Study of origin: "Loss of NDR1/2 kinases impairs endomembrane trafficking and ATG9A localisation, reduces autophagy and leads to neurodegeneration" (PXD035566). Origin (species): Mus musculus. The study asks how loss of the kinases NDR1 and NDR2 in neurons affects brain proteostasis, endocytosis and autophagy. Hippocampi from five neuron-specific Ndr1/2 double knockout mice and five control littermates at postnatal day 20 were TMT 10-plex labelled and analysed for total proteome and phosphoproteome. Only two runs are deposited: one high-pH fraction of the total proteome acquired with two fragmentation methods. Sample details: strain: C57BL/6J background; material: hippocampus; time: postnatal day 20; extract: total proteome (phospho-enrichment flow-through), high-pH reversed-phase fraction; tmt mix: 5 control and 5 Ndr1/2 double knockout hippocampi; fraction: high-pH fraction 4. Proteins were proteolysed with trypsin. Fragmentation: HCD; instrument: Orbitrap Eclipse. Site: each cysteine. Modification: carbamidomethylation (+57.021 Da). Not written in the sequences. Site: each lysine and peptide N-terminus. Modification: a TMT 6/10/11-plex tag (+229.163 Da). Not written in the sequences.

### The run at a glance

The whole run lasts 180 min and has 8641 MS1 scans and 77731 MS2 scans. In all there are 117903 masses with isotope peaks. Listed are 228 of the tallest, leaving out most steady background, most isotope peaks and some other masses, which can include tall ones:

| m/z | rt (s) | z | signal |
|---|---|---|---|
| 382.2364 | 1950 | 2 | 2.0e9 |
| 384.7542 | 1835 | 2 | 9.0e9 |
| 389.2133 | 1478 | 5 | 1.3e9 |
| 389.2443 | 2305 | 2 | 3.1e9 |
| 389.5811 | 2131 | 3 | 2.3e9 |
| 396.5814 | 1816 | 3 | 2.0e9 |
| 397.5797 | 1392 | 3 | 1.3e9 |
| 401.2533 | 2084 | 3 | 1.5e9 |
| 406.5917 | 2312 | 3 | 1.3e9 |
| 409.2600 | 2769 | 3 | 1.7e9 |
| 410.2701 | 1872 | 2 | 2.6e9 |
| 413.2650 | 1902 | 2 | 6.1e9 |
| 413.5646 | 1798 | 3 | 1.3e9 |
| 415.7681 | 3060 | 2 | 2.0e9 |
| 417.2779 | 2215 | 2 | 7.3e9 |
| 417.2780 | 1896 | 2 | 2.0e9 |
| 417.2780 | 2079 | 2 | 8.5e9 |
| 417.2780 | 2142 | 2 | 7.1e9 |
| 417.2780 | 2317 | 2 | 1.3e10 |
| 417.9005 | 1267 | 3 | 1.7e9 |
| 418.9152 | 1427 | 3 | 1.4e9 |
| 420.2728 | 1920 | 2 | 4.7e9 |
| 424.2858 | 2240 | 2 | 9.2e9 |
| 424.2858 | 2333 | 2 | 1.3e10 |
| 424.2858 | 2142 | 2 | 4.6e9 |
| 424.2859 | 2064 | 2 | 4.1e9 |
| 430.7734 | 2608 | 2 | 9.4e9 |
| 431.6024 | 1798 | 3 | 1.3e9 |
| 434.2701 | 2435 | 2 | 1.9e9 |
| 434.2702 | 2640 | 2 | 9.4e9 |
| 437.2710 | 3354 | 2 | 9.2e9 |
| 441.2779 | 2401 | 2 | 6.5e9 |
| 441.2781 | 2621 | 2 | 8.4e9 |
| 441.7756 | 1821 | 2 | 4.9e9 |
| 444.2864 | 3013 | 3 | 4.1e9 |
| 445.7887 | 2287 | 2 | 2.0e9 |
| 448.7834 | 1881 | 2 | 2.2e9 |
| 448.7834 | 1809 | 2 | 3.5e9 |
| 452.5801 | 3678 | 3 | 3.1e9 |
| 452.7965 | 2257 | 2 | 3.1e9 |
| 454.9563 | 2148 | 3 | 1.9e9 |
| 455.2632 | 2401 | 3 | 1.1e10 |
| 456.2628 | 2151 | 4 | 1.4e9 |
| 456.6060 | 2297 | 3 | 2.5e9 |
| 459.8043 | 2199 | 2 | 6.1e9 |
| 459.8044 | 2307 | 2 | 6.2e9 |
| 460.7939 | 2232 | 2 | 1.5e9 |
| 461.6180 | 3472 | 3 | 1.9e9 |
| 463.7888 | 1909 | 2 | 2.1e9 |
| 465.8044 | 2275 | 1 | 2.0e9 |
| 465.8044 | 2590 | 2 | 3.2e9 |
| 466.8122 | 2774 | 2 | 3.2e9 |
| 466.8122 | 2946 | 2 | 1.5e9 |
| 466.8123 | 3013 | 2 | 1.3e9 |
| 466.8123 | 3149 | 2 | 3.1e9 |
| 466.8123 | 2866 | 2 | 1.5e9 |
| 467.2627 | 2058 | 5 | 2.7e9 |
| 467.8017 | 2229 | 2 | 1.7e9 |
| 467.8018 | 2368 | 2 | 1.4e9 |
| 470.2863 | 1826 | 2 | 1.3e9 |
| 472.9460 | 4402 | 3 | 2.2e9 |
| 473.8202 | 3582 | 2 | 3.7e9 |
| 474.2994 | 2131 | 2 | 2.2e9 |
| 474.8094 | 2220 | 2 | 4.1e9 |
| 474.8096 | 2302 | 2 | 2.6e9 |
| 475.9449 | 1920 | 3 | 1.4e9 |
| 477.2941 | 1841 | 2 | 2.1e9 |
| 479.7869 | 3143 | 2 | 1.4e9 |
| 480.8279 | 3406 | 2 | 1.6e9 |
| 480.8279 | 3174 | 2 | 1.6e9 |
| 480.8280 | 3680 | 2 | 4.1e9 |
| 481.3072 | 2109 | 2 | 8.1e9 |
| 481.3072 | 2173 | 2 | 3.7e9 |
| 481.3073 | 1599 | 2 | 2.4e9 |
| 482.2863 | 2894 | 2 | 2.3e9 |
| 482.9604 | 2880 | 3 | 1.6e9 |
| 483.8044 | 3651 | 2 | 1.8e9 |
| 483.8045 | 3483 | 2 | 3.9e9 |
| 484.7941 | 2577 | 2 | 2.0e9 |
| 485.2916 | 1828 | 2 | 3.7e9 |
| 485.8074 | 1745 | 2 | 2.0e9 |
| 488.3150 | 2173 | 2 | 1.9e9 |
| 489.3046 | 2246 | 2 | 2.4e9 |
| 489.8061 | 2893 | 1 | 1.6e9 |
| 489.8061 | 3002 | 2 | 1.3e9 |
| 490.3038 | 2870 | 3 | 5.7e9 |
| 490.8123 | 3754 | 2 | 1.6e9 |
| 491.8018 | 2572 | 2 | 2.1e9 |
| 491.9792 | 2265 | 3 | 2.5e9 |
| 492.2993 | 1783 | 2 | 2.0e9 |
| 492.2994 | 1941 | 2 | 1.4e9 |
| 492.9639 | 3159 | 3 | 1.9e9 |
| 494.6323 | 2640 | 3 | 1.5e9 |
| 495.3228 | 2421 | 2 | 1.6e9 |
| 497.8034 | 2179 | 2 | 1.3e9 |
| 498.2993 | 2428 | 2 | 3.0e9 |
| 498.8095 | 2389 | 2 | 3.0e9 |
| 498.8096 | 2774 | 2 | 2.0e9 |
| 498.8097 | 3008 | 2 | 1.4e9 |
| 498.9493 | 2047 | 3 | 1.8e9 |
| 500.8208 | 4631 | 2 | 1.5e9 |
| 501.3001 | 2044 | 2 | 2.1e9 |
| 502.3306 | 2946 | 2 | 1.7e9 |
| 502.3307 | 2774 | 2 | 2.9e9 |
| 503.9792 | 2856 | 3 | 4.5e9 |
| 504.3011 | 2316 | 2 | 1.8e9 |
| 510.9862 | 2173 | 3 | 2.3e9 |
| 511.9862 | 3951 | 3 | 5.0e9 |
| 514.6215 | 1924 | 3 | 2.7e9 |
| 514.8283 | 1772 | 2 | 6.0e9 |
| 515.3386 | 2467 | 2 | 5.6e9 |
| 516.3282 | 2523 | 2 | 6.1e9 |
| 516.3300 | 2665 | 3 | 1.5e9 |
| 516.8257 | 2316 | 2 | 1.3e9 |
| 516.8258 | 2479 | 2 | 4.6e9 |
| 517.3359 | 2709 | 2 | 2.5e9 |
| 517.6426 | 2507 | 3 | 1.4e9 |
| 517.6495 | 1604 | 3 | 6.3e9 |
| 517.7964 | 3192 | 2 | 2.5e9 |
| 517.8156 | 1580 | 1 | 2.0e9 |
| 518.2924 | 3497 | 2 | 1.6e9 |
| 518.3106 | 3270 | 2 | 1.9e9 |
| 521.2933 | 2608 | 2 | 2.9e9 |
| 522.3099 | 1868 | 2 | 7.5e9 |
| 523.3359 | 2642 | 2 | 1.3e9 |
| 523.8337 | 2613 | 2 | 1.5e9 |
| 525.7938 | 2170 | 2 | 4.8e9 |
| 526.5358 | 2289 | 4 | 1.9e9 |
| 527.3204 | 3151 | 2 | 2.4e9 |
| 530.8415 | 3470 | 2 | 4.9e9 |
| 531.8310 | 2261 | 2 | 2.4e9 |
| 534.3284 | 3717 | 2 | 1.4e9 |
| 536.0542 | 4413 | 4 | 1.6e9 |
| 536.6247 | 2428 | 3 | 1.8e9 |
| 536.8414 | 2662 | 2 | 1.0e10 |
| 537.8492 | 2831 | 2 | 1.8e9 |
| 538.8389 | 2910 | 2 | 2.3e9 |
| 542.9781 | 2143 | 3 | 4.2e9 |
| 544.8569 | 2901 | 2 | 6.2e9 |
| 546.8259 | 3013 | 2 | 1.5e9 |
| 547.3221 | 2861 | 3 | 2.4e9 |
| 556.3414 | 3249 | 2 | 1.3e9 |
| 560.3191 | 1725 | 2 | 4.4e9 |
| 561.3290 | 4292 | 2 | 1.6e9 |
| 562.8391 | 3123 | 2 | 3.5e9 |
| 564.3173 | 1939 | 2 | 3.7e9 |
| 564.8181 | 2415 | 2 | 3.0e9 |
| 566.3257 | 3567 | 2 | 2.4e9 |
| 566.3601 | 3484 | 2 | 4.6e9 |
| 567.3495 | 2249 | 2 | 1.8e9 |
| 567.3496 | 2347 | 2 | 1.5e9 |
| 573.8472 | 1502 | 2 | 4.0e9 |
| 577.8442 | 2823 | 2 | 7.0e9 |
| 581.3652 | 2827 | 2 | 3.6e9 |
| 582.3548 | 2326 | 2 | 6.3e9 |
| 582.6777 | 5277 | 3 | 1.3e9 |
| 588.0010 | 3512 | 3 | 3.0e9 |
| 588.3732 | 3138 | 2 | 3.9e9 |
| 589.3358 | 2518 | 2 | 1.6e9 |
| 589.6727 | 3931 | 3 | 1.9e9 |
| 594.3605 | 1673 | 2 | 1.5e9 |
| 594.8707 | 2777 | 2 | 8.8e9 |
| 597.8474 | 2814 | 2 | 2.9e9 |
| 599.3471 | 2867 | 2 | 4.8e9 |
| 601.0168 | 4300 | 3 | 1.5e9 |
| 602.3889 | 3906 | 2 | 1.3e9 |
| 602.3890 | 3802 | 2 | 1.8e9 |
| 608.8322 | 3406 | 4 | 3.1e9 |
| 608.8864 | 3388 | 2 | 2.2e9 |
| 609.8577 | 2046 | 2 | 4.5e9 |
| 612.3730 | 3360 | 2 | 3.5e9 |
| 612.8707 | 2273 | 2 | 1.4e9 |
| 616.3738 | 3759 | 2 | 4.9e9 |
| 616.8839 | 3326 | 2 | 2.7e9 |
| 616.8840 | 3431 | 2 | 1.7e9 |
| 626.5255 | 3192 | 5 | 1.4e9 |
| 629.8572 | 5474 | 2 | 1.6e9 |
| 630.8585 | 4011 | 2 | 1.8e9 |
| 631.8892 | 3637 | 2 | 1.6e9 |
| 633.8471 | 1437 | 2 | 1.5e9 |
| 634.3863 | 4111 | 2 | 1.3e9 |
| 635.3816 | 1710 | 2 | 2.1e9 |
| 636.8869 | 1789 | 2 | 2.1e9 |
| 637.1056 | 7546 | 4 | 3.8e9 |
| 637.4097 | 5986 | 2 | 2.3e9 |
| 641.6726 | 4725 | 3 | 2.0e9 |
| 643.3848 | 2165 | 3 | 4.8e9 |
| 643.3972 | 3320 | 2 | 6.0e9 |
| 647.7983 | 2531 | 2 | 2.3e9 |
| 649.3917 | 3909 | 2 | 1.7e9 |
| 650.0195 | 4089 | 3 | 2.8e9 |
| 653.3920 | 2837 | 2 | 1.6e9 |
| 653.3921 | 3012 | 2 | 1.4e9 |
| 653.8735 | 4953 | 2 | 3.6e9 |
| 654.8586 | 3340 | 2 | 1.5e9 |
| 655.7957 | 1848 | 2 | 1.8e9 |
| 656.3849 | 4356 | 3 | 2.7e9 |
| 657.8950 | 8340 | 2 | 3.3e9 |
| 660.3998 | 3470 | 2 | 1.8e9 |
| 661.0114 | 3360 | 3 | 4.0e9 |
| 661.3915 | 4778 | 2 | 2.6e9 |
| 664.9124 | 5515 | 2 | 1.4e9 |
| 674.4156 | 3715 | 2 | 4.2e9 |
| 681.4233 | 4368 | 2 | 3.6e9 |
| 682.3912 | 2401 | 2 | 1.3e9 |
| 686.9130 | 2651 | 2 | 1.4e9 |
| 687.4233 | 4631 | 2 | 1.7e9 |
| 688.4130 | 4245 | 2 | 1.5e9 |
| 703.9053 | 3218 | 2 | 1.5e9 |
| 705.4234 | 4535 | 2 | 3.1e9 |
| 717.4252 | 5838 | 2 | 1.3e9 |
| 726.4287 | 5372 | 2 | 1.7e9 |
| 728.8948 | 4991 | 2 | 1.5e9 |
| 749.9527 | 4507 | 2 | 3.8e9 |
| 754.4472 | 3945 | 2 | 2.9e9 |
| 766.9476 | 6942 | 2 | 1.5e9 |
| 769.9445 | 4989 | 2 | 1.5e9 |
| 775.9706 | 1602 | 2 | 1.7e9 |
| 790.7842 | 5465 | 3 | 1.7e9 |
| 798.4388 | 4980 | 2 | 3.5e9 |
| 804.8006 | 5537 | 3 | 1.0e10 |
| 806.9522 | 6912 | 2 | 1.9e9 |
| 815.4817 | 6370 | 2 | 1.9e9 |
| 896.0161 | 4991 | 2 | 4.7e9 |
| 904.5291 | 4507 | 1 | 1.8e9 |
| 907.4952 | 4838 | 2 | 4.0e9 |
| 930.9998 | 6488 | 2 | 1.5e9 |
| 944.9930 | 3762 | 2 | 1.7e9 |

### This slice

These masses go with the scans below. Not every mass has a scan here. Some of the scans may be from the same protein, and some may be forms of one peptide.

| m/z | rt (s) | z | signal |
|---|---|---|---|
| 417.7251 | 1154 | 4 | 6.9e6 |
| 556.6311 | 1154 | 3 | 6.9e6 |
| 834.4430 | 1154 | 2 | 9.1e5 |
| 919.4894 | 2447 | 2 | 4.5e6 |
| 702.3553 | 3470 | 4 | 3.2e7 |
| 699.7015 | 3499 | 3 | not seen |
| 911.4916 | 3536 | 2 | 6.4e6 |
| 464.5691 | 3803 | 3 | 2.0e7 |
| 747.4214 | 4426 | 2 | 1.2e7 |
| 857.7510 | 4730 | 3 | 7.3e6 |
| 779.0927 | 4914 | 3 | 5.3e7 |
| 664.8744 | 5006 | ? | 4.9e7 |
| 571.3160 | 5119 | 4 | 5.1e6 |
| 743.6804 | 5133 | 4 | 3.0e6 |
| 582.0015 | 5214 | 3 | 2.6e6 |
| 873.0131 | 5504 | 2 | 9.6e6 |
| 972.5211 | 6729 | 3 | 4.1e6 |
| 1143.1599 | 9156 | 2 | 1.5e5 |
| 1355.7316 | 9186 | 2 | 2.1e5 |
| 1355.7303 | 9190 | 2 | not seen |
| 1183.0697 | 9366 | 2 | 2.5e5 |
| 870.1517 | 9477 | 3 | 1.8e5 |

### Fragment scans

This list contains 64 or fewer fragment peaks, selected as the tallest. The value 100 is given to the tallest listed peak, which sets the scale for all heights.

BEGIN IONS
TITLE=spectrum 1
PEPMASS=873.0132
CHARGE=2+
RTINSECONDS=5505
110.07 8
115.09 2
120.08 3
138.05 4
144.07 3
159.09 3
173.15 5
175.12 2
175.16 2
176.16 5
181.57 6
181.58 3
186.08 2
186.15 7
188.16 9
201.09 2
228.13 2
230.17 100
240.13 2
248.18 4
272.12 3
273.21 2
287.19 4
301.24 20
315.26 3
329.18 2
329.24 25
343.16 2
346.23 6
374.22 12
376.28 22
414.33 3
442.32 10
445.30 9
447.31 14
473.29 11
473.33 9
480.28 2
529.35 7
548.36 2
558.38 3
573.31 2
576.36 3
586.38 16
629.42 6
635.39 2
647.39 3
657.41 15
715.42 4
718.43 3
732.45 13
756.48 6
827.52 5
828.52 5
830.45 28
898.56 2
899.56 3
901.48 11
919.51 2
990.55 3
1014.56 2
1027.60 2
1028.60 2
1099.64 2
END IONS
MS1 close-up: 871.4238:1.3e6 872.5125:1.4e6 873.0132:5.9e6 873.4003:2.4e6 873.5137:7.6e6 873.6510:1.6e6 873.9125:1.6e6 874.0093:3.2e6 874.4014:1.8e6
Ranked matches:
#1 VLSGAVAAEAAEAK 99%
Protein: Spliceosome associated factor 3, U4/U6 recycling protein (Sart3, Q9JLI8)
Peak labels: internal-AE 201.09, internal-GAV 228.13, tag ion 230.17, internal-AAE 272.12, a1 301.24, internal-LSGA 329.18, b1 329.24, internal-AAEA 343.16, y1 376.28, a2 414.33, b2 442.32, y2 447.31, b3 529.35, a4 558.38, y3 576.36, b4 586.38, a5 629.42, y4 647.39, b5 657.41, y5 718.43, b6 756.48, b7 827.52, b7 iso1 828.52, y6-NH3 830.45, b8 898.56, y7-NH3 901.48, b9 1027.60, b9 iso1 1028.60
Likely co-fragmented peptide: GSVLEDAIPSTAK/2 at m/z 873.51, with b2 374.22, b3 473.29, y3 548.36, y4 635.39, b5 715.42, y5 732.45, b8 1014.56

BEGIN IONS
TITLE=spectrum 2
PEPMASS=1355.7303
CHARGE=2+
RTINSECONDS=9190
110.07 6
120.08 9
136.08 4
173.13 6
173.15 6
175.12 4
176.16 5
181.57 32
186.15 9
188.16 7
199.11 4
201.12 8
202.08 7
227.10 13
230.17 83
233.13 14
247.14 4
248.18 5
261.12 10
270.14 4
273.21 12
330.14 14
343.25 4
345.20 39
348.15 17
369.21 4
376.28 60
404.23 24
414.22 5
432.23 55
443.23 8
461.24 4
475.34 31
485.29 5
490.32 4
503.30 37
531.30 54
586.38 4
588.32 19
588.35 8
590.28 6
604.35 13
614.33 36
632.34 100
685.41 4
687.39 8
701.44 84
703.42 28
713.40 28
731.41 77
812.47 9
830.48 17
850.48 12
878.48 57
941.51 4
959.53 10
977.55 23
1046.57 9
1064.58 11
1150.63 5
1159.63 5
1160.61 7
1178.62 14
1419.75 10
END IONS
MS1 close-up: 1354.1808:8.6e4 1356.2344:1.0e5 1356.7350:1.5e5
Ranked matches:
#1 DSVTVFVSNLPYSIEEPEVK 99%
Protein: Spliceosome associated factor 3, U4/U6 recycling protein (Sart3, Q9JLI8)
Peak labels: immonium F 120.08, immonium Y 136.08, internal-VT-CO 173.13, internal-EP-CO 199.11, internal-VT 201.12, internal-SN 202.08, internal-EP 227.10, tag ion 230.17, internal-PY-CO 233.13, internal-VF 247.14, internal-PY 261.12, internal-PYS-H2O 330.14, b1 345.20, internal-PYS 348.15, y1 376.28, a2 404.23, b2-H2O 414.22, b2 432.23, internal-LPYS 461.24, y2 475.34, a3 503.30, b3 531.30, y3-H2O 586.38, internal-PYSIE 590.28, a4 604.35, b4-H2O 614.33, b4 632.34, y4 701.44, a5 703.42, b5-H2O 713.40, b5 731.41, y5-H2O 812.47, y5 830.48, a6 850.48, b6 878.48, y6-H2O 941.51, y6 959.53, b7 977.55, b8-H2O 1046.57, b8 1064.58, a9 1150.63, y8 1159.63, b9-H2O 1160.61, b9 1178.62, y10 1419.75

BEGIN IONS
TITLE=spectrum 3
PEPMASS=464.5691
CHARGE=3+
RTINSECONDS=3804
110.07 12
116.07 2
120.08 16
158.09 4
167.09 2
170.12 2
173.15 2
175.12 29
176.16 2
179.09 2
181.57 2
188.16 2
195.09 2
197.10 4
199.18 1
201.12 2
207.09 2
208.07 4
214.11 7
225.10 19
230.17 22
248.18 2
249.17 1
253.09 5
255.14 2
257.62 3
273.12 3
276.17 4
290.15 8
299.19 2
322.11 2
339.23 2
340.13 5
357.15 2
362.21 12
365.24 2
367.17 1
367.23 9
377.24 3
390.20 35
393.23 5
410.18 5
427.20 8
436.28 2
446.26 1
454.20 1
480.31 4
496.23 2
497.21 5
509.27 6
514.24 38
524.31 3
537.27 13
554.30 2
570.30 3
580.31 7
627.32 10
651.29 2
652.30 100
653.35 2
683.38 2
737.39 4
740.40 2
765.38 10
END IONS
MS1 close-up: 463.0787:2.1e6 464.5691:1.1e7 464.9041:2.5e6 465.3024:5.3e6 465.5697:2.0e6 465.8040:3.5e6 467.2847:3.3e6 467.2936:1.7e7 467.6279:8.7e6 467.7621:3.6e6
Ranked matches:
#1 CFDLISHDR 99%
Protein: Arf-GAP with SH3 domain, ANK repeat and PH domain-containing protein 2 (Asap2, Q7SIG6)
Peak labels: immonium H 110.07, immonium F 120.08, y1-NH3 158.09, y1 175.12, internal-SH-CO 197.10, internal-IS 201.12, internal-SH-H2O 207.09, y3^2 214.11, internal-SH 225.10, tag ion 230.17, internal-HD 253.09, y4^2 257.62, y2-NH3 273.12, y2 290.15, internal-SHD-H2O 322.11, internal-SHD 340.13, a1 362.21, b1 390.20, y3-NH3 410.18, y3 427.20, y4-H2O 496.23, y4-NH3 497.21, a2 509.27, y4 514.24, b2 537.27, y5 627.32, b3 652.30, a4 737.39, y6 740.40, b4 765.38

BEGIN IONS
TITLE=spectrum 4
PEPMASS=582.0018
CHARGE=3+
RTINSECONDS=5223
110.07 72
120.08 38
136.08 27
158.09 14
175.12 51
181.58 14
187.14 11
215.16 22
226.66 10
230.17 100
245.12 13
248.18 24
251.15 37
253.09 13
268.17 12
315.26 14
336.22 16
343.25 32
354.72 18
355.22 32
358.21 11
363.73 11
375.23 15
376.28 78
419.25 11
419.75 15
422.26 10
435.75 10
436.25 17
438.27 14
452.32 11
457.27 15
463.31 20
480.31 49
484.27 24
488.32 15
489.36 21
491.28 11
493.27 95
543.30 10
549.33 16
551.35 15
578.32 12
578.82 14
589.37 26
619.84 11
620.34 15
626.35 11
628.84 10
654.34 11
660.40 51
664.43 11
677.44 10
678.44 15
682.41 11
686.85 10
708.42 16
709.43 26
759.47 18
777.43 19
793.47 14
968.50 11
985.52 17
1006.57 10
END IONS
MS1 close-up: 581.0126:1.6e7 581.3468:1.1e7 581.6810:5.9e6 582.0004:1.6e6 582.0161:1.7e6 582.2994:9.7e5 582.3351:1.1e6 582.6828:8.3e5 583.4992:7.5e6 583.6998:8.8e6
Ranked matches:
#1 RDVVGNDVATILSR 99%
Protein: Actin-binding protein WASF2 (Wasf2, Q8BH43)
Peak labels: y1-NH3 158.09, y1 175.12, tag ion 230.17, y2-NH3 245.12, b2^2 251.15, y3-NH3 358.21, y3 375.23, b6^2 435.75, b2-NH3 484.27, y4 488.32, b7^2 493.27, b9^2 578.32, b9^2 iso1 578.82, y5 589.37, b10-H2O^2 619.84, b10-H2O^2 iso1 620.34, b10^2 628.84, y6 660.40, b4-NH3 682.41, y7 759.47, b7-NH3 968.50, b7 985.52

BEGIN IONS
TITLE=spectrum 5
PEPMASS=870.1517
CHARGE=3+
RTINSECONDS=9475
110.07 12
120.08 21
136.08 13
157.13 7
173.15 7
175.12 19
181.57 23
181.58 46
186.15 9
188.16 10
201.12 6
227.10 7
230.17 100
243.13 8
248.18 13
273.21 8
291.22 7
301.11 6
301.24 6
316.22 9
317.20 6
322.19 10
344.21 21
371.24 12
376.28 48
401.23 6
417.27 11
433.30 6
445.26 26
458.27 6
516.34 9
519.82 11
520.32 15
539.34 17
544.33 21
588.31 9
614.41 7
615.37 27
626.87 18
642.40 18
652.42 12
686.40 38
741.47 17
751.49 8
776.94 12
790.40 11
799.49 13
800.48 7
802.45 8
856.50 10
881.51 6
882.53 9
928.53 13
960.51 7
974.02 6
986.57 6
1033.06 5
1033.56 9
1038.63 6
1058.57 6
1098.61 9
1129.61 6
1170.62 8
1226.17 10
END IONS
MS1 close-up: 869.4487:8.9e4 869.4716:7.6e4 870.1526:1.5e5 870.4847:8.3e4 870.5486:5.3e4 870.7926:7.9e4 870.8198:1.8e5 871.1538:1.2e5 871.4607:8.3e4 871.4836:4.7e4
Ranked matches:
#1 NTVAAIEEALDVDRMVLYK 99%
Protein: Arf-GAP with SH3 domain, ANK repeat and PH domain-containing protein 2 (Asap2, Q7SIG6)
Peak labels: immonium Y 136.08, tag ion 230.17, a1 316.22, b1 344.21, y1 376.28, a2 417.27, b2 445.26, a3 516.34, y6^2 519.82, y2 539.34, b3 544.33, b4 615.37, y8^2 626.87, y3 652.42, b5 686.40, y4 751.49, b6 799.49, y5 882.53, b7 928.53, y16^2 1033.06, y16^2 iso1 1033.56, y6 1038.63

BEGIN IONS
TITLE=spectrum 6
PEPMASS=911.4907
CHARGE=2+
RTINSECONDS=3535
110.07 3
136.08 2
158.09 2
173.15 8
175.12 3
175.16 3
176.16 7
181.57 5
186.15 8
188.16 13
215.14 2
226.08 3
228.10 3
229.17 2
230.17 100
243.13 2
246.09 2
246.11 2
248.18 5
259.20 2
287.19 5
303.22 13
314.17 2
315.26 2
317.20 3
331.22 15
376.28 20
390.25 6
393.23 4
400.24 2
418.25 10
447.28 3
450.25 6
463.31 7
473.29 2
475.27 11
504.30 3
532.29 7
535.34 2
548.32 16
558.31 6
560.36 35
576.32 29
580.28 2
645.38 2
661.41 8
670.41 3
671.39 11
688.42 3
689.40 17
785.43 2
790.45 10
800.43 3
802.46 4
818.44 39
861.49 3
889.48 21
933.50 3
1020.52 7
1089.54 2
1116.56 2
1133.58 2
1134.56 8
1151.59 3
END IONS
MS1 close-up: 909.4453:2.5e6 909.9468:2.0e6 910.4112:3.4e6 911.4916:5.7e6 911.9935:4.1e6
Ranked matches:
#1 TSGTLEAMNQPSK 99%
Protein: Arf-GAP with SH3 domain, ANK repeat and PH domain-containing protein 2 (Asap2, Q7SIG6)
Peak labels: internal-TL 215.14, internal-SGT-H2O 228.10, tag ion 230.17, internal-LE 243.13, internal-MN 246.09, internal-SGT 246.11, a1 303.22, internal-LEA 314.17, b1 331.22, y1 376.28, a2 390.25, b2-H2O 400.24, b2 418.25, a3 447.28, y2 463.31, b3 475.27, a4 548.32, b4-H2O 558.31, y3 560.36, b4 576.32, a5 661.41, y4-H2O 670.41, b5-H2O 671.39, y4 688.42, b5 689.40, y5-NH3 785.43, a6 790.45, b6-H2O 800.43, y5 802.46, b6 818.44, a7 861.49, b7 889.48, y6 933.50, b8 1020.52, b9-H2O 1116.56, y8 1133.58, b9 1134.56

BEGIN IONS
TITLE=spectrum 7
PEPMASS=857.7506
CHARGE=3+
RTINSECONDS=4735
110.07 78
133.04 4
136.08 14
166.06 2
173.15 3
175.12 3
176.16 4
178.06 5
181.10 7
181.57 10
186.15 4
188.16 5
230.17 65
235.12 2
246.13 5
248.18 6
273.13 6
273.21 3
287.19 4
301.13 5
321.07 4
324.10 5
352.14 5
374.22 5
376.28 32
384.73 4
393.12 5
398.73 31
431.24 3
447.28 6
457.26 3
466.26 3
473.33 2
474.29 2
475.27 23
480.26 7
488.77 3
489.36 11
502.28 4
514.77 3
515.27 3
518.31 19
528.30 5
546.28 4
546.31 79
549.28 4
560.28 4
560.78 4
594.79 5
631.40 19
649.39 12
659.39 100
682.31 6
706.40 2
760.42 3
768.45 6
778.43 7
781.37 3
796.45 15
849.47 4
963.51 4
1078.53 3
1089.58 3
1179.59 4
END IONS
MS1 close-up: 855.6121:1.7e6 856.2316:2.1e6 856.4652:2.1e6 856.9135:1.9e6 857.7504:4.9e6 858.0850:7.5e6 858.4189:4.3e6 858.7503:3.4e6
Ranked matches:
#1 GSTALHYCCLTDNAECLK 99%
Protein: Arf-GAP with SH3 domain, ANK repeat and PH domain-containing protein 2 (Asap2, Q7SIG6)
Peak labels: immonium H 110.07, immonium C(cam) 133.04, immonium Y 136.08, tag ion 230.17, internal-HY-CO 273.13, b1 287.19, internal-HY 301.13, internal-CC 321.07, internal-YC 324.10, b2 374.22, y1 376.28, b6^2 398.73, a3 447.28, b3-H2O 457.26, b3 475.27, b7^2 480.26, y2 489.36, a4 518.31, b4-H2O 528.30, b4 546.31, b8^2 560.28, b8^2 iso1 560.78, a5 631.40, y3 649.39, b5 659.39, y4-H2O 760.42, a6 768.45, y4 778.43, b6 796.45, y5 849.47, y6 963.51, y7 1078.53, y8 1179.59

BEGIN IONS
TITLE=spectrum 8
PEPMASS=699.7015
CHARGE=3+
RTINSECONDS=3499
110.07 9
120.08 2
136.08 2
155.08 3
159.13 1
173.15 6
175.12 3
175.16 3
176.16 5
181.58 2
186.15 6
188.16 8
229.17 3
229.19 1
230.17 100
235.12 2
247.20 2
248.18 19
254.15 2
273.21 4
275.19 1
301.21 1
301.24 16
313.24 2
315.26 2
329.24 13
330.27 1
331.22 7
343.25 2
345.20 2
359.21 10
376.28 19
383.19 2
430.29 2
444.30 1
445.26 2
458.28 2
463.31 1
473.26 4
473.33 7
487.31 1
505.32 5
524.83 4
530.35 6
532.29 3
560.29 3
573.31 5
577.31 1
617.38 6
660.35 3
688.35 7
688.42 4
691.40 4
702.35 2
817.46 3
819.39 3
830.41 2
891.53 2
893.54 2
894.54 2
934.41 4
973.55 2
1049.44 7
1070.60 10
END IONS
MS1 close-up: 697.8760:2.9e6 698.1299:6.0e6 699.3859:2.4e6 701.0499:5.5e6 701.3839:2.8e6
Ranked matches:
#1 ENSQMDDKWEK 99%
Protein: Vacuolar protein sorting-associated protein 35 (Vps35, Q9EQH3)
Peak labels: tag ion 230.17, a1 331.22, b1 359.21, y1 376.28, a2 445.26, b2 473.26, y2-H2O 487.31, y2 505.32, y4^2 524.83, a3 532.29, b3 560.29, a4 660.35, b4 688.35, y3 691.40, b5 819.39, b6 934.41, b7 1049.44

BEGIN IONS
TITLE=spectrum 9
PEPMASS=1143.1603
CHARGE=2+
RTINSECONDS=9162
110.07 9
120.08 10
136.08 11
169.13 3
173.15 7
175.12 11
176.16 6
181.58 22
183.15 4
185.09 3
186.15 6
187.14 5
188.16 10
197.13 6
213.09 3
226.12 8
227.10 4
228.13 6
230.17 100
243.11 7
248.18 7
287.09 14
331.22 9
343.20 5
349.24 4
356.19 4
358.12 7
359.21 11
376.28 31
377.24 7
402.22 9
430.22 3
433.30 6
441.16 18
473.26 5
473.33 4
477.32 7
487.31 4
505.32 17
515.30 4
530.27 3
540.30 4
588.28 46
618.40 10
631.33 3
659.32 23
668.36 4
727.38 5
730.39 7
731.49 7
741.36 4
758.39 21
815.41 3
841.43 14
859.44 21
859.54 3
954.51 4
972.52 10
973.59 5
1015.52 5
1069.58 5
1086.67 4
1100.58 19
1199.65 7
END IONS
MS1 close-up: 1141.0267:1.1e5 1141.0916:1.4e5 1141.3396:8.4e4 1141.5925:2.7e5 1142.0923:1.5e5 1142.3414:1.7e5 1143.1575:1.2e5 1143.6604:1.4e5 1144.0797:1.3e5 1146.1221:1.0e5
Ranked matches:
#1 ENDAVTIQVLNQLIQ[Deamidated]K 99%
Protein: Vacuolar protein sorting-associated protein 35 (Vps35, Q9EQH3)
Peak labels: internal-QV 228.13, tag ion 230.17, internal-NQ 243.11, a1 331.22, internal-TIQ 343.20, internal-LNQ 356.19, b1 359.21, y1 376.28, b2 473.26, y2-H2O 487.31, y2 505.32, b3 588.28, y3 618.40, a4 631.33, b4 659.32, a5 730.39, y4 731.49, b5-NH3 741.36, b5 758.39, b6-H2O 841.43, b6 859.44, y5 859.54, b7-H2O 954.51, b7 972.52, y6 973.59, y7 1086.67, b8 1100.58, b9 1199.65

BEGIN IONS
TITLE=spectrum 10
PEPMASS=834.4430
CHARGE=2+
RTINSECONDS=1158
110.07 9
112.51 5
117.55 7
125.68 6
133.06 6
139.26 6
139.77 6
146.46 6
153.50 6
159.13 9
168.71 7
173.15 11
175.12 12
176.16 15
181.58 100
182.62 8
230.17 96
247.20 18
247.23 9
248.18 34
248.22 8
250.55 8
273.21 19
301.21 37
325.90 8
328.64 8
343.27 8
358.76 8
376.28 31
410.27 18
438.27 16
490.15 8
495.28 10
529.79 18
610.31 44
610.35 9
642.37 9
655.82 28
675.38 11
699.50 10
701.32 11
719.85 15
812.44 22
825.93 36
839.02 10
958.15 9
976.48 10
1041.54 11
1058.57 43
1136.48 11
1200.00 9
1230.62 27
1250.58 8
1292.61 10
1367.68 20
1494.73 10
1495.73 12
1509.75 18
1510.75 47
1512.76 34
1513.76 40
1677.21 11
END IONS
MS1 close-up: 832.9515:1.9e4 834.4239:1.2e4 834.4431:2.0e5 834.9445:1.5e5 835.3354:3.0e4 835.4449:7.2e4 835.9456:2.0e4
Ranked matches:
#1 AHGDTQHCRK 99%
Protein: Spliceosome associated factor 3, U4/U6 recycling protein (Sart3, Q9JLI8)
Peak labels: immonium H 110.07, tag ion 230.17, a1 273.21, b1 301.21, y1 376.28, a2 410.27, b2 438.27, b3 495.28, y6^2 529.79, b4 610.31, y3-NH3 675.38, y4-NH3 812.44, precursor-NH3^2 825.93, b7 976.48, y6-NH3 1041.54, y6 1058.57, y8 1230.62, b9 1292.61, y9 1367.68

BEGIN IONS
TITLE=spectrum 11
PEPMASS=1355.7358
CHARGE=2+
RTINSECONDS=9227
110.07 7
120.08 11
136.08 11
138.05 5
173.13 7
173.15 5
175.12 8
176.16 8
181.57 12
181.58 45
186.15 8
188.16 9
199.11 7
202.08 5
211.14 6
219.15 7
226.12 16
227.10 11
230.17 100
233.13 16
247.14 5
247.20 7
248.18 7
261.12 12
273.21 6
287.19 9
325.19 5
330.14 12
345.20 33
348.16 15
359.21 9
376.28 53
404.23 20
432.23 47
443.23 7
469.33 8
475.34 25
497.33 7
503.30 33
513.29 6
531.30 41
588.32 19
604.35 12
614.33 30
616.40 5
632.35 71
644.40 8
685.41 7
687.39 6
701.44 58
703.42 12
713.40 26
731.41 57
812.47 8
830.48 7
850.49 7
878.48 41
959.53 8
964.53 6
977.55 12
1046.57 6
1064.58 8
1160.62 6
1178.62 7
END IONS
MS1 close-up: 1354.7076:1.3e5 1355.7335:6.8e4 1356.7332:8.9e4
The same precursor as scan 2. Shared peaks include scan 2's b7, b8, b9, y1, y2, y4, y5 and y6.
Ranked matches:
#1 DSVTVFVSNLPYSIEEPEVK 99%
Protein: Spliceosome associated factor 3, U4/U6 recycling protein (Sart3, Q9JLI8)
Peak labels: immonium F 120.08, immonium Y 136.08, internal-EP-CO 199.11, internal-SN 202.08, internal-LP 211.14, internal-VF-CO 219.15, internal-EP 227.10, tag ion 230.17, internal-PY-CO 233.13, internal-VF 247.14, internal-PY 261.12, internal-NLP 325.19, internal-PYS-H2O 330.14, b1 345.20, internal-PYS 348.16, y1 376.28, a2 404.23, b2 432.23, y2 475.34, a3 503.30, b3-H2O 513.29, b3 531.30, a4 604.35, b4-H2O 614.33, b4 632.35, y4 701.44, a5 703.42, b5-H2O 713.40, b5 731.41, y5-H2O 812.47, y5 830.48, a6 850.49, b6 878.48, y6 959.53, b7 977.55, b8-H2O 1046.57, b8 1064.58, b9-H2O 1160.62, b9 1178.62

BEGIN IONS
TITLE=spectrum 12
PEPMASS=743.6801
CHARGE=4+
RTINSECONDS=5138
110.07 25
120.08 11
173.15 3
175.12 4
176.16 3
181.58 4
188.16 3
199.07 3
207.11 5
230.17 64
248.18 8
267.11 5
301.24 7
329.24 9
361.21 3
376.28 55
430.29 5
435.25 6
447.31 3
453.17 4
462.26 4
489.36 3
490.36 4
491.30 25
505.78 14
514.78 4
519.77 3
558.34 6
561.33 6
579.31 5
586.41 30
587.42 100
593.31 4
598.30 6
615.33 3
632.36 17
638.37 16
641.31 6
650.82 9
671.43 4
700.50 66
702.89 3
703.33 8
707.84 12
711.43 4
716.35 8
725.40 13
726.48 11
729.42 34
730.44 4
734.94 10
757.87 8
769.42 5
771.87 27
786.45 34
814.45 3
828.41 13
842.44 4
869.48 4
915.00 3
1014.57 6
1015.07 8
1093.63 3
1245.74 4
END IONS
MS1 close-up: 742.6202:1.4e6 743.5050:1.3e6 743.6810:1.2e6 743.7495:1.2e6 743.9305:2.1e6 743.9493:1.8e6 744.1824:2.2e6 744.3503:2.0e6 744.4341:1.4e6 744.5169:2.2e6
Ranked matches:
#1 VTQLDPKEEEVSLQGINTRK 90%
Protein: Actin-binding protein WASF2 (Wasf2, Q8BH43)
Peak labels: tag ion 230.17, a1 301.24, b1 329.24, y1 376.28, b2 430.29, b3 558.34, b4 671.43, y15^3 729.42, y4-NH3 730.44, b5-NH3 769.42, b5 786.45, b10^2 814.45, internal-PKEEE 842.44, y15^2 1093.63, y9 1245.74

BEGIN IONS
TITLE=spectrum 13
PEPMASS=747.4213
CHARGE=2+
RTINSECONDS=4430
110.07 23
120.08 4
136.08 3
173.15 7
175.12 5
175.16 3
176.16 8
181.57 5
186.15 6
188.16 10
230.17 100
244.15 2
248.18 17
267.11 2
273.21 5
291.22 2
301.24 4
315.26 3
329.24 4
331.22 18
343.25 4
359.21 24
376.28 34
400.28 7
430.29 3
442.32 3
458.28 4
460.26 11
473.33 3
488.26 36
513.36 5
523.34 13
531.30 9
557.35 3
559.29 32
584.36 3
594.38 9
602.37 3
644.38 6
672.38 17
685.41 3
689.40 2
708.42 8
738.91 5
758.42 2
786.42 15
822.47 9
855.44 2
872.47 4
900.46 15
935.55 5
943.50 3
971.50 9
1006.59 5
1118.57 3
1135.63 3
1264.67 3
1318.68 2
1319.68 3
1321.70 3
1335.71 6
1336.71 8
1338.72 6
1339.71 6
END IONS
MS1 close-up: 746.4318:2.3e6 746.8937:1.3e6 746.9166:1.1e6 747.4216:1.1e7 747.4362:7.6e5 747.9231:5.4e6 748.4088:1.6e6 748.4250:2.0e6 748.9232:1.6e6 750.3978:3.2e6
Ranked matches:
#1 EEALNNAFK 99%
Protein: Arf-GAP with SH3 domain, ANK repeat and PH domain-containing protein 2 (Asap2, Q7SIG6)
Peak labels: immonium F 120.08, tag ion 230.17, a1 331.22, b1 359.21, y1 376.28, a2 460.26, b2 488.26, y2 523.34, a3 531.30, b3 559.29, y3 594.38, a4 644.38, b4 672.38, y4 708.42, precursor-NH3^2 738.91, a5 758.42, b5 786.42, y5 822.47, a6 872.47, b6 900.46, y6 935.55, a7 943.50, b7 971.50, y7 1006.59, b8 1118.57, y8 1135.63

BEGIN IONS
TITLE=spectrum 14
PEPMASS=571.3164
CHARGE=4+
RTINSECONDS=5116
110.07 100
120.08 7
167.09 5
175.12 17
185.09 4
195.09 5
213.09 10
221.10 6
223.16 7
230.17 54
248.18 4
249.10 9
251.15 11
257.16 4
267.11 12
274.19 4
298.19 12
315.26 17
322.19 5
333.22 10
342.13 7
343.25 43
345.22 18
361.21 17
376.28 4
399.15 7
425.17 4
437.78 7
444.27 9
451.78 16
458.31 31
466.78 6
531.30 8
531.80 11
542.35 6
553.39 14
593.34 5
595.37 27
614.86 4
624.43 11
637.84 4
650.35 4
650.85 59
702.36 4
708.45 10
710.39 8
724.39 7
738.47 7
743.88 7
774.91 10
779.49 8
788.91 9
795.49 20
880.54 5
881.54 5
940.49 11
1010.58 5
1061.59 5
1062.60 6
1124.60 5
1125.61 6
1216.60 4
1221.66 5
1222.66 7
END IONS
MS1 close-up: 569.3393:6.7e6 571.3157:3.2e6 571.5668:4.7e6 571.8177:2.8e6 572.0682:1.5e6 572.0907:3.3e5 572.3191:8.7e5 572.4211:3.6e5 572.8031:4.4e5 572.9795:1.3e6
Ranked matches:
#1 IPLANGHEPDETALHLAVR 99%
Protein: Arf-GAP with SH3 domain, ANK repeat and PH domain-containing protein 2 (Asap2, Q7SIG6)
Peak labels: immonium H 110.07, internal-GH-CO 167.09, y1 175.12, internal-PD-CO 185.09, internal-GH 195.09, internal-PD 213.09, internal-LH-CO 223.16, tag ion 230.17, internal-HE-H2O 249.10, internal-LH 251.15, y2-NH3 257.16, internal-HE 267.11, y2 274.19, y5^2 298.19, a1 315.26, internal-ALH 322.19, internal-EPD 342.13, b1 343.25, y3 345.22, y4 458.31, b7^2 466.78, b8^2 531.30, b8^2 iso1 531.80, b3 553.39, y5 595.37, b4 624.43, y6 708.45, b5 738.47, y7 779.49, b6 795.49, y8 880.54, y8 iso1 881.54, b8 1061.59, b8 iso1 1062.60, y10 1124.60, y10 iso1 1125.61, y11 1221.66

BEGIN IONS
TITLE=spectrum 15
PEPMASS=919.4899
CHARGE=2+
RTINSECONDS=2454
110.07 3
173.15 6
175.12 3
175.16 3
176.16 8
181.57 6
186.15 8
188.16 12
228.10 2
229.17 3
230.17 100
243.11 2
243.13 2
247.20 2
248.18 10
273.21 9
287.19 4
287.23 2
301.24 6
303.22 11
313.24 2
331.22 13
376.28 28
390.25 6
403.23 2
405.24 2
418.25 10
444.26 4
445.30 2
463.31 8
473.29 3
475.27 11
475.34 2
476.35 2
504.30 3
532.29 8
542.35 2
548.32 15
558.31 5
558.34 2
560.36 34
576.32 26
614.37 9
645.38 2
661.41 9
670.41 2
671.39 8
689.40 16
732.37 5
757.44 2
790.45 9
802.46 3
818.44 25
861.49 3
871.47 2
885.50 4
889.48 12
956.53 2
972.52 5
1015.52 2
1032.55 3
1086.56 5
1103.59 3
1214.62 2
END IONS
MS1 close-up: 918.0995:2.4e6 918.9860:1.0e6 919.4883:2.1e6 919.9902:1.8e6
Compared with scan 6, the neutral mass is about 16.00 Da heavier. Recurring here: that scan's b4, b5, b6, b7, y1, y2, y3 and y5.
Ranked matches:
#1 TSGTLEAM[Oxidation]NQPSK 99%
Protein: Arf-GAP with SH3 domain, ANK repeat and PH domain-containing protein 2 (Asap2, Q7SIG6)
Peak labels: tag ion 230.17, internal-NQ 243.11, internal-LE 243.13, a1 303.22, b1 331.22, y1 376.28, a2 390.25, b2 418.25, y2-H2O 445.30, y2 463.31, b3 475.27, y3-H2O 542.35, a4 548.32, b4-H2O 558.31, y3 560.36, b4 576.32, a5 661.41, y4-H2O 670.41, b5-H2O 671.39, b5 689.40, a6 790.45, y5 802.46, b6 818.44, a7 861.49, b7-H2O 871.47, y6-CH4SO 885.50, b7 889.48, y7-CH4SO 956.53, b8-CH4SO 972.52, b9-CH4SO 1086.56, b10-CH4SO 1214.62

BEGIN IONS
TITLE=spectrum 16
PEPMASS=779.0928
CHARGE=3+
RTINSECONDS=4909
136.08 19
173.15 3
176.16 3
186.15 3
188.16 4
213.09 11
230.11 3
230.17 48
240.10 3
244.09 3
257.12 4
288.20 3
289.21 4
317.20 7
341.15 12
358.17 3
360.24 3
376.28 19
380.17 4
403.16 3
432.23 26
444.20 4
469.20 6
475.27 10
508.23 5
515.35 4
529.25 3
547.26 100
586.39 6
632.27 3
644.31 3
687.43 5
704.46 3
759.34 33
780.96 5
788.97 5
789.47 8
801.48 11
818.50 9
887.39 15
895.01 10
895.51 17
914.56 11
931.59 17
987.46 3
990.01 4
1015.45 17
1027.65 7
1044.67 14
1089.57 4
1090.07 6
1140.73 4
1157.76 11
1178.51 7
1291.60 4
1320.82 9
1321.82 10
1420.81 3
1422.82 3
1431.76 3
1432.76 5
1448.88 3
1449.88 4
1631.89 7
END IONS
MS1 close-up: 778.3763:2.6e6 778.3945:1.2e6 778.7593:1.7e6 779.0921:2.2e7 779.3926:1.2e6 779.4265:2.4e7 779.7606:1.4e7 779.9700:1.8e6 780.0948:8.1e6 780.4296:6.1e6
Ranked matches:
#1 SDDPDQQYLILNTARK 99%
Protein: Vacuolar protein sorting-associated protein 35 (Vps35, Q9EQH3)
Peak labels: immonium Y 136.08, internal-DP 213.09, tag ion 230.17, internal-DQ 244.09, internal-QQ 257.12, a1 289.21, b1 317.20, internal-PDQ 341.15, y1 376.28, b2 432.23, internal-PDQQ 469.20, y2-NH3 515.35, b3-H2O 529.25, b3 547.26, y3-NH3 586.39, internal-PDQQY 632.27, b4 644.31, y4-NH3 687.43, y4 704.46, b5 759.34, y11^2 788.97, y11^2 iso1 789.47, y5-NH3 801.48, y5 818.50, b6 887.39, y13^2 895.01, y13^2 iso1 895.51, y6-NH3 914.56, y6 931.59, a7 987.46, b7 1015.45, y7-NH3 1027.65, y7 1044.67, y8-NH3 1140.73, y8 1157.76, b8 1178.51, b9 1291.60, y9 1320.82, y9 iso1 1321.82, y10 1448.88, y10 iso1 1449.88

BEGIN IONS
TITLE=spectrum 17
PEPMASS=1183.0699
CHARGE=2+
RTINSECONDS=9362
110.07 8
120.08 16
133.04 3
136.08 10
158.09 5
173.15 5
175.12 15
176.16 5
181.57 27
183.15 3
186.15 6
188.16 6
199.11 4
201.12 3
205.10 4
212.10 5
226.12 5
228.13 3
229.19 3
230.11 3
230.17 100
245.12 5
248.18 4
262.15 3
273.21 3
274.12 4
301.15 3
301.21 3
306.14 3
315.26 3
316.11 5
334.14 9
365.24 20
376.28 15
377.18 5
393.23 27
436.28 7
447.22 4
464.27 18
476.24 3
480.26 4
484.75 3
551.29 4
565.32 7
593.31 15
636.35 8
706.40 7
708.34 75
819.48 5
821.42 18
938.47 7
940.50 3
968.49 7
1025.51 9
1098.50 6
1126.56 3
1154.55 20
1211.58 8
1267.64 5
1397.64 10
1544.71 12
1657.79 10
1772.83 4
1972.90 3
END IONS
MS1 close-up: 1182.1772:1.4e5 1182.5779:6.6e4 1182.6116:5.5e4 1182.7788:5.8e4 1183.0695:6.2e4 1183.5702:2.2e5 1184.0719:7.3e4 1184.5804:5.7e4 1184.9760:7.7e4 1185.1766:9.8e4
Ranked matches:
#1 YAEDIFGEICTQASAFASR 99%
Protein: Actin-binding protein WASF2 (Wasf2, Q8BH43)
Peak labels: immonium F 120.08, immonium C(cam) 133.04, immonium Y 136.08, y1-NH3 158.09, y1 175.12, internal-FG 205.10, internal-TQ-H2O 212.10, internal-TQ 230.11, tag ion 230.17, y2-NH3 245.12, y2 262.15, internal-IC 274.12, internal-TQA 301.15, internal-SAF 306.14, internal-AED 316.11, internal-FGE 334.14, a1 365.24, internal-ASAF 377.18, b1 393.23, a2 436.28, internal-IFGE 447.22, b2 464.27, y4 480.26, y5 551.29, a3 565.32, b3 593.31, b4 708.34, b5 821.42, y9 938.47, a6 940.50, b6 968.49, b7 1025.51, y10 1098.50, a8 1126.56, b8 1154.55, y11 1211.58, b9 1267.64, y13 1397.64, y14 1544.71, y15 1657.79, y16 1772.83, y18 1972.90

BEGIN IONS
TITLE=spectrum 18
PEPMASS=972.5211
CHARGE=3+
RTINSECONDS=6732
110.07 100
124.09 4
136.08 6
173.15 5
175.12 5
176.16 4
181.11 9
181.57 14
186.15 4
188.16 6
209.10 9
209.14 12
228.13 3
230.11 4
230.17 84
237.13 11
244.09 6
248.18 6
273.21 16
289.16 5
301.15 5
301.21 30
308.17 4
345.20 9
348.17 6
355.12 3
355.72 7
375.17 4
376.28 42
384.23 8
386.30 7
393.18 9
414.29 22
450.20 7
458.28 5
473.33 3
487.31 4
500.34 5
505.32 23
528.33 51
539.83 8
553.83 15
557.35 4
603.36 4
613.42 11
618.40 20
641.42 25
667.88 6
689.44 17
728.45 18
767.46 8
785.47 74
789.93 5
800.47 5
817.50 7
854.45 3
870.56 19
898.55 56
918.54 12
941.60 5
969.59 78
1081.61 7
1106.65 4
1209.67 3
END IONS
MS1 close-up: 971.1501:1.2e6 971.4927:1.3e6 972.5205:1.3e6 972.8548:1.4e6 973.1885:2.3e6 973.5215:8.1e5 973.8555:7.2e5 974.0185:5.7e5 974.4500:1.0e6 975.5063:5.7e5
Ranked matches:
#1 AINISGLAHVENEEQYTQALEK 99%
Protein: Arf-GAP with SH3 domain, ANK repeat and PH domain-containing protein 2 (Asap2, Q7SIG6)
Peak labels: immonium H 110.07, immonium Y 136.08, internal-AH-CO 181.11, internal-AH 209.10, internal-HV-CO 209.14, internal-IN 228.13, internal-TQ 230.11, tag ion 230.17, internal-HV 237.13, internal-EN 244.09, a1 273.21, internal-TQA 301.15, b1 301.21, internal-AHV 308.17, internal-QYT-H2O 375.17, y1 376.28, a2 386.30, internal-QYT 393.18, b2 414.29, y2-H2O 487.31, a3 500.34, y2 505.32, b3 528.33, b9^2 553.83, b10^2 603.36, a4 613.42, y3 618.40, b4 641.42, b11^2 667.88, y4 689.44, b5 728.45, b6-H2O 767.46, b6 785.47, y5-NH3 800.47, y5 817.50, a7 870.56, b7 898.55, y6 918.54, a8 941.60, b8 969.59, y7 1081.61, b9 1106.65, y8 1209.67

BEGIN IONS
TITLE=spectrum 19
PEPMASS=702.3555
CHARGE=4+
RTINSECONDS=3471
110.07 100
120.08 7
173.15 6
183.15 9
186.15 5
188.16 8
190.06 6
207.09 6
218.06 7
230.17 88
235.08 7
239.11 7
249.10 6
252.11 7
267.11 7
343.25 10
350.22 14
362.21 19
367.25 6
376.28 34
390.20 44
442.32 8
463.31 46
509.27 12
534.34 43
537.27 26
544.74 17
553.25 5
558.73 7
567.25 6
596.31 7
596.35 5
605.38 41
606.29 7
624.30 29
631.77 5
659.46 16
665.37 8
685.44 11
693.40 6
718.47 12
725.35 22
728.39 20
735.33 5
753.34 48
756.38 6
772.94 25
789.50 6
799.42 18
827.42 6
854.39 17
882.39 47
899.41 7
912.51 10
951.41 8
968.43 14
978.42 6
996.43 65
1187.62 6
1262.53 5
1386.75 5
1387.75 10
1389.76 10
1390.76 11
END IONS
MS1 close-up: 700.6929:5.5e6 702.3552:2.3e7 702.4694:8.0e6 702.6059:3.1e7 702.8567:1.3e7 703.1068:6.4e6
Ranked matches:
#1 CFSEENHEPLRTQCALAASK 99%
Protein: Vacuolar protein sorting-associated protein 35 (Vps35, Q9EQH3)
Peak labels: immonium H 110.07, immonium F 120.08, tag ion 230.17, internal-HE-CO 239.11, internal-HE-H2O 249.10, internal-NH 252.11, internal-HE 267.11, a1 362.21, internal-PLR 367.25, y1 376.28, b1 390.20, y2 463.31, a2 509.27, y3 534.34, b2 537.27, b7-NH3^2 558.73, b7^2 567.25, a3 596.31, internal-PLRTQ 596.35, y4 605.38, b3-H2O 606.29, b3 624.30, b8^2 631.77, y5 718.47, a4 725.35, b4-H2O 735.33, b4 753.34, internal-PLRTQC 756.38, y12^2 772.94, y6 789.50, a5 854.39, b5 882.39, a6 968.43, b6-H2O 978.42, b6 996.43, b8 1262.53

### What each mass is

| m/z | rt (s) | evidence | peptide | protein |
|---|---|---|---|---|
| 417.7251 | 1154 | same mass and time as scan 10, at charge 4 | AHGDTQHCRK | Sart3 |
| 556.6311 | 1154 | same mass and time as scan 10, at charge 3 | AHGDTQHCRK | Sart3 |
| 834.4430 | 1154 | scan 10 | AHGDTQHCRK | Sart3 |
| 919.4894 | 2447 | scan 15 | TSGTLEAM[Oxidation]NQPSK | Asap2 |
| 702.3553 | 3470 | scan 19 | CFSEENHEPLRTQCALAASK | Vps35 |
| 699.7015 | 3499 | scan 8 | ENSQMDDKWEK | Vps35 |
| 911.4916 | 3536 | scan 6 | TSGTLEAMNQPSK | Asap2 |
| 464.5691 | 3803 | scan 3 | CFDLISHDR | Asap2 |
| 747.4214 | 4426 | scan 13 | EEALNNAFK | Asap2 |
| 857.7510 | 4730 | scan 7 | GSTALHYCCLTDNAECLK | Asap2 |
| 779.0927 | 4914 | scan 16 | SDDPDQQYLILNTARK | Vps35 |
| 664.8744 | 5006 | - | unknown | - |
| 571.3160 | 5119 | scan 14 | IPLANGHEPDETALHLAVR | Asap2 |
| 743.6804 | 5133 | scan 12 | VTQLDPKEEEVSLQGINTRK | Wasf2 |
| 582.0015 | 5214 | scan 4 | RDVVGNDVATILSR | Wasf2 |
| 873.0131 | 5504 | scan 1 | VLSGAVAAEAAEAK | Sart3 |
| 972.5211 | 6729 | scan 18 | AINISGLAHVENEEQYTQALEK | Asap2 |
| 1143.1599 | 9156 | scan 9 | ENDAVTIQVLNQLIQ[Deamidated]K | Vps35 |
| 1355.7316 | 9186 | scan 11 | DSVTVFVSNLPYSIEEPEVK | Sart3 |
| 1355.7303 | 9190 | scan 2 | DSVTVFVSNLPYSIEEPEVK | Sart3 |
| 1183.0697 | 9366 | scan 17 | YAEDIFGEICTQASAFASR | Wasf2 |
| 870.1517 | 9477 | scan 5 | NTVAAIEEALDVDRMVLYK | Asap2 |

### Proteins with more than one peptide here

- Scans 1, 2, 10 and 11: 3 peptides of Spliceosome associated factor 3, U4/U6 recycling protein (Sart3, Q9JLI8). These scans cover residues 38-51, 521-530 and 702-721 of its 962 residues.
- Scans 3, 5, 6, 7, 13, 14, 15 and 18: 7 peptides of Arf-GAP with SH3 domain, ANK repeat and PH domain-containing protein 2 (Asap2, Q7SIG6). These scans cover residues 35-53, 60-81, 368-376, 400-408, 579-597, 624-641 and 811-823 of its 958 residues.
- Scans 4, 12 and 17: 3 peptides of Actin-binding protein WASF2 (Wasf2, Q8BH43). These scans cover residues 46-64, 79-98 and 461-474 of its 497 residues.
- Scans 8, 9, 16 and 19: 4 peptides of Vacuolar protein sorting-associated protein 35 (Vps35, Q9EQH3). These scans cover residues 500-515, 545-555, 640-659 and 734-749 of its 796 residues.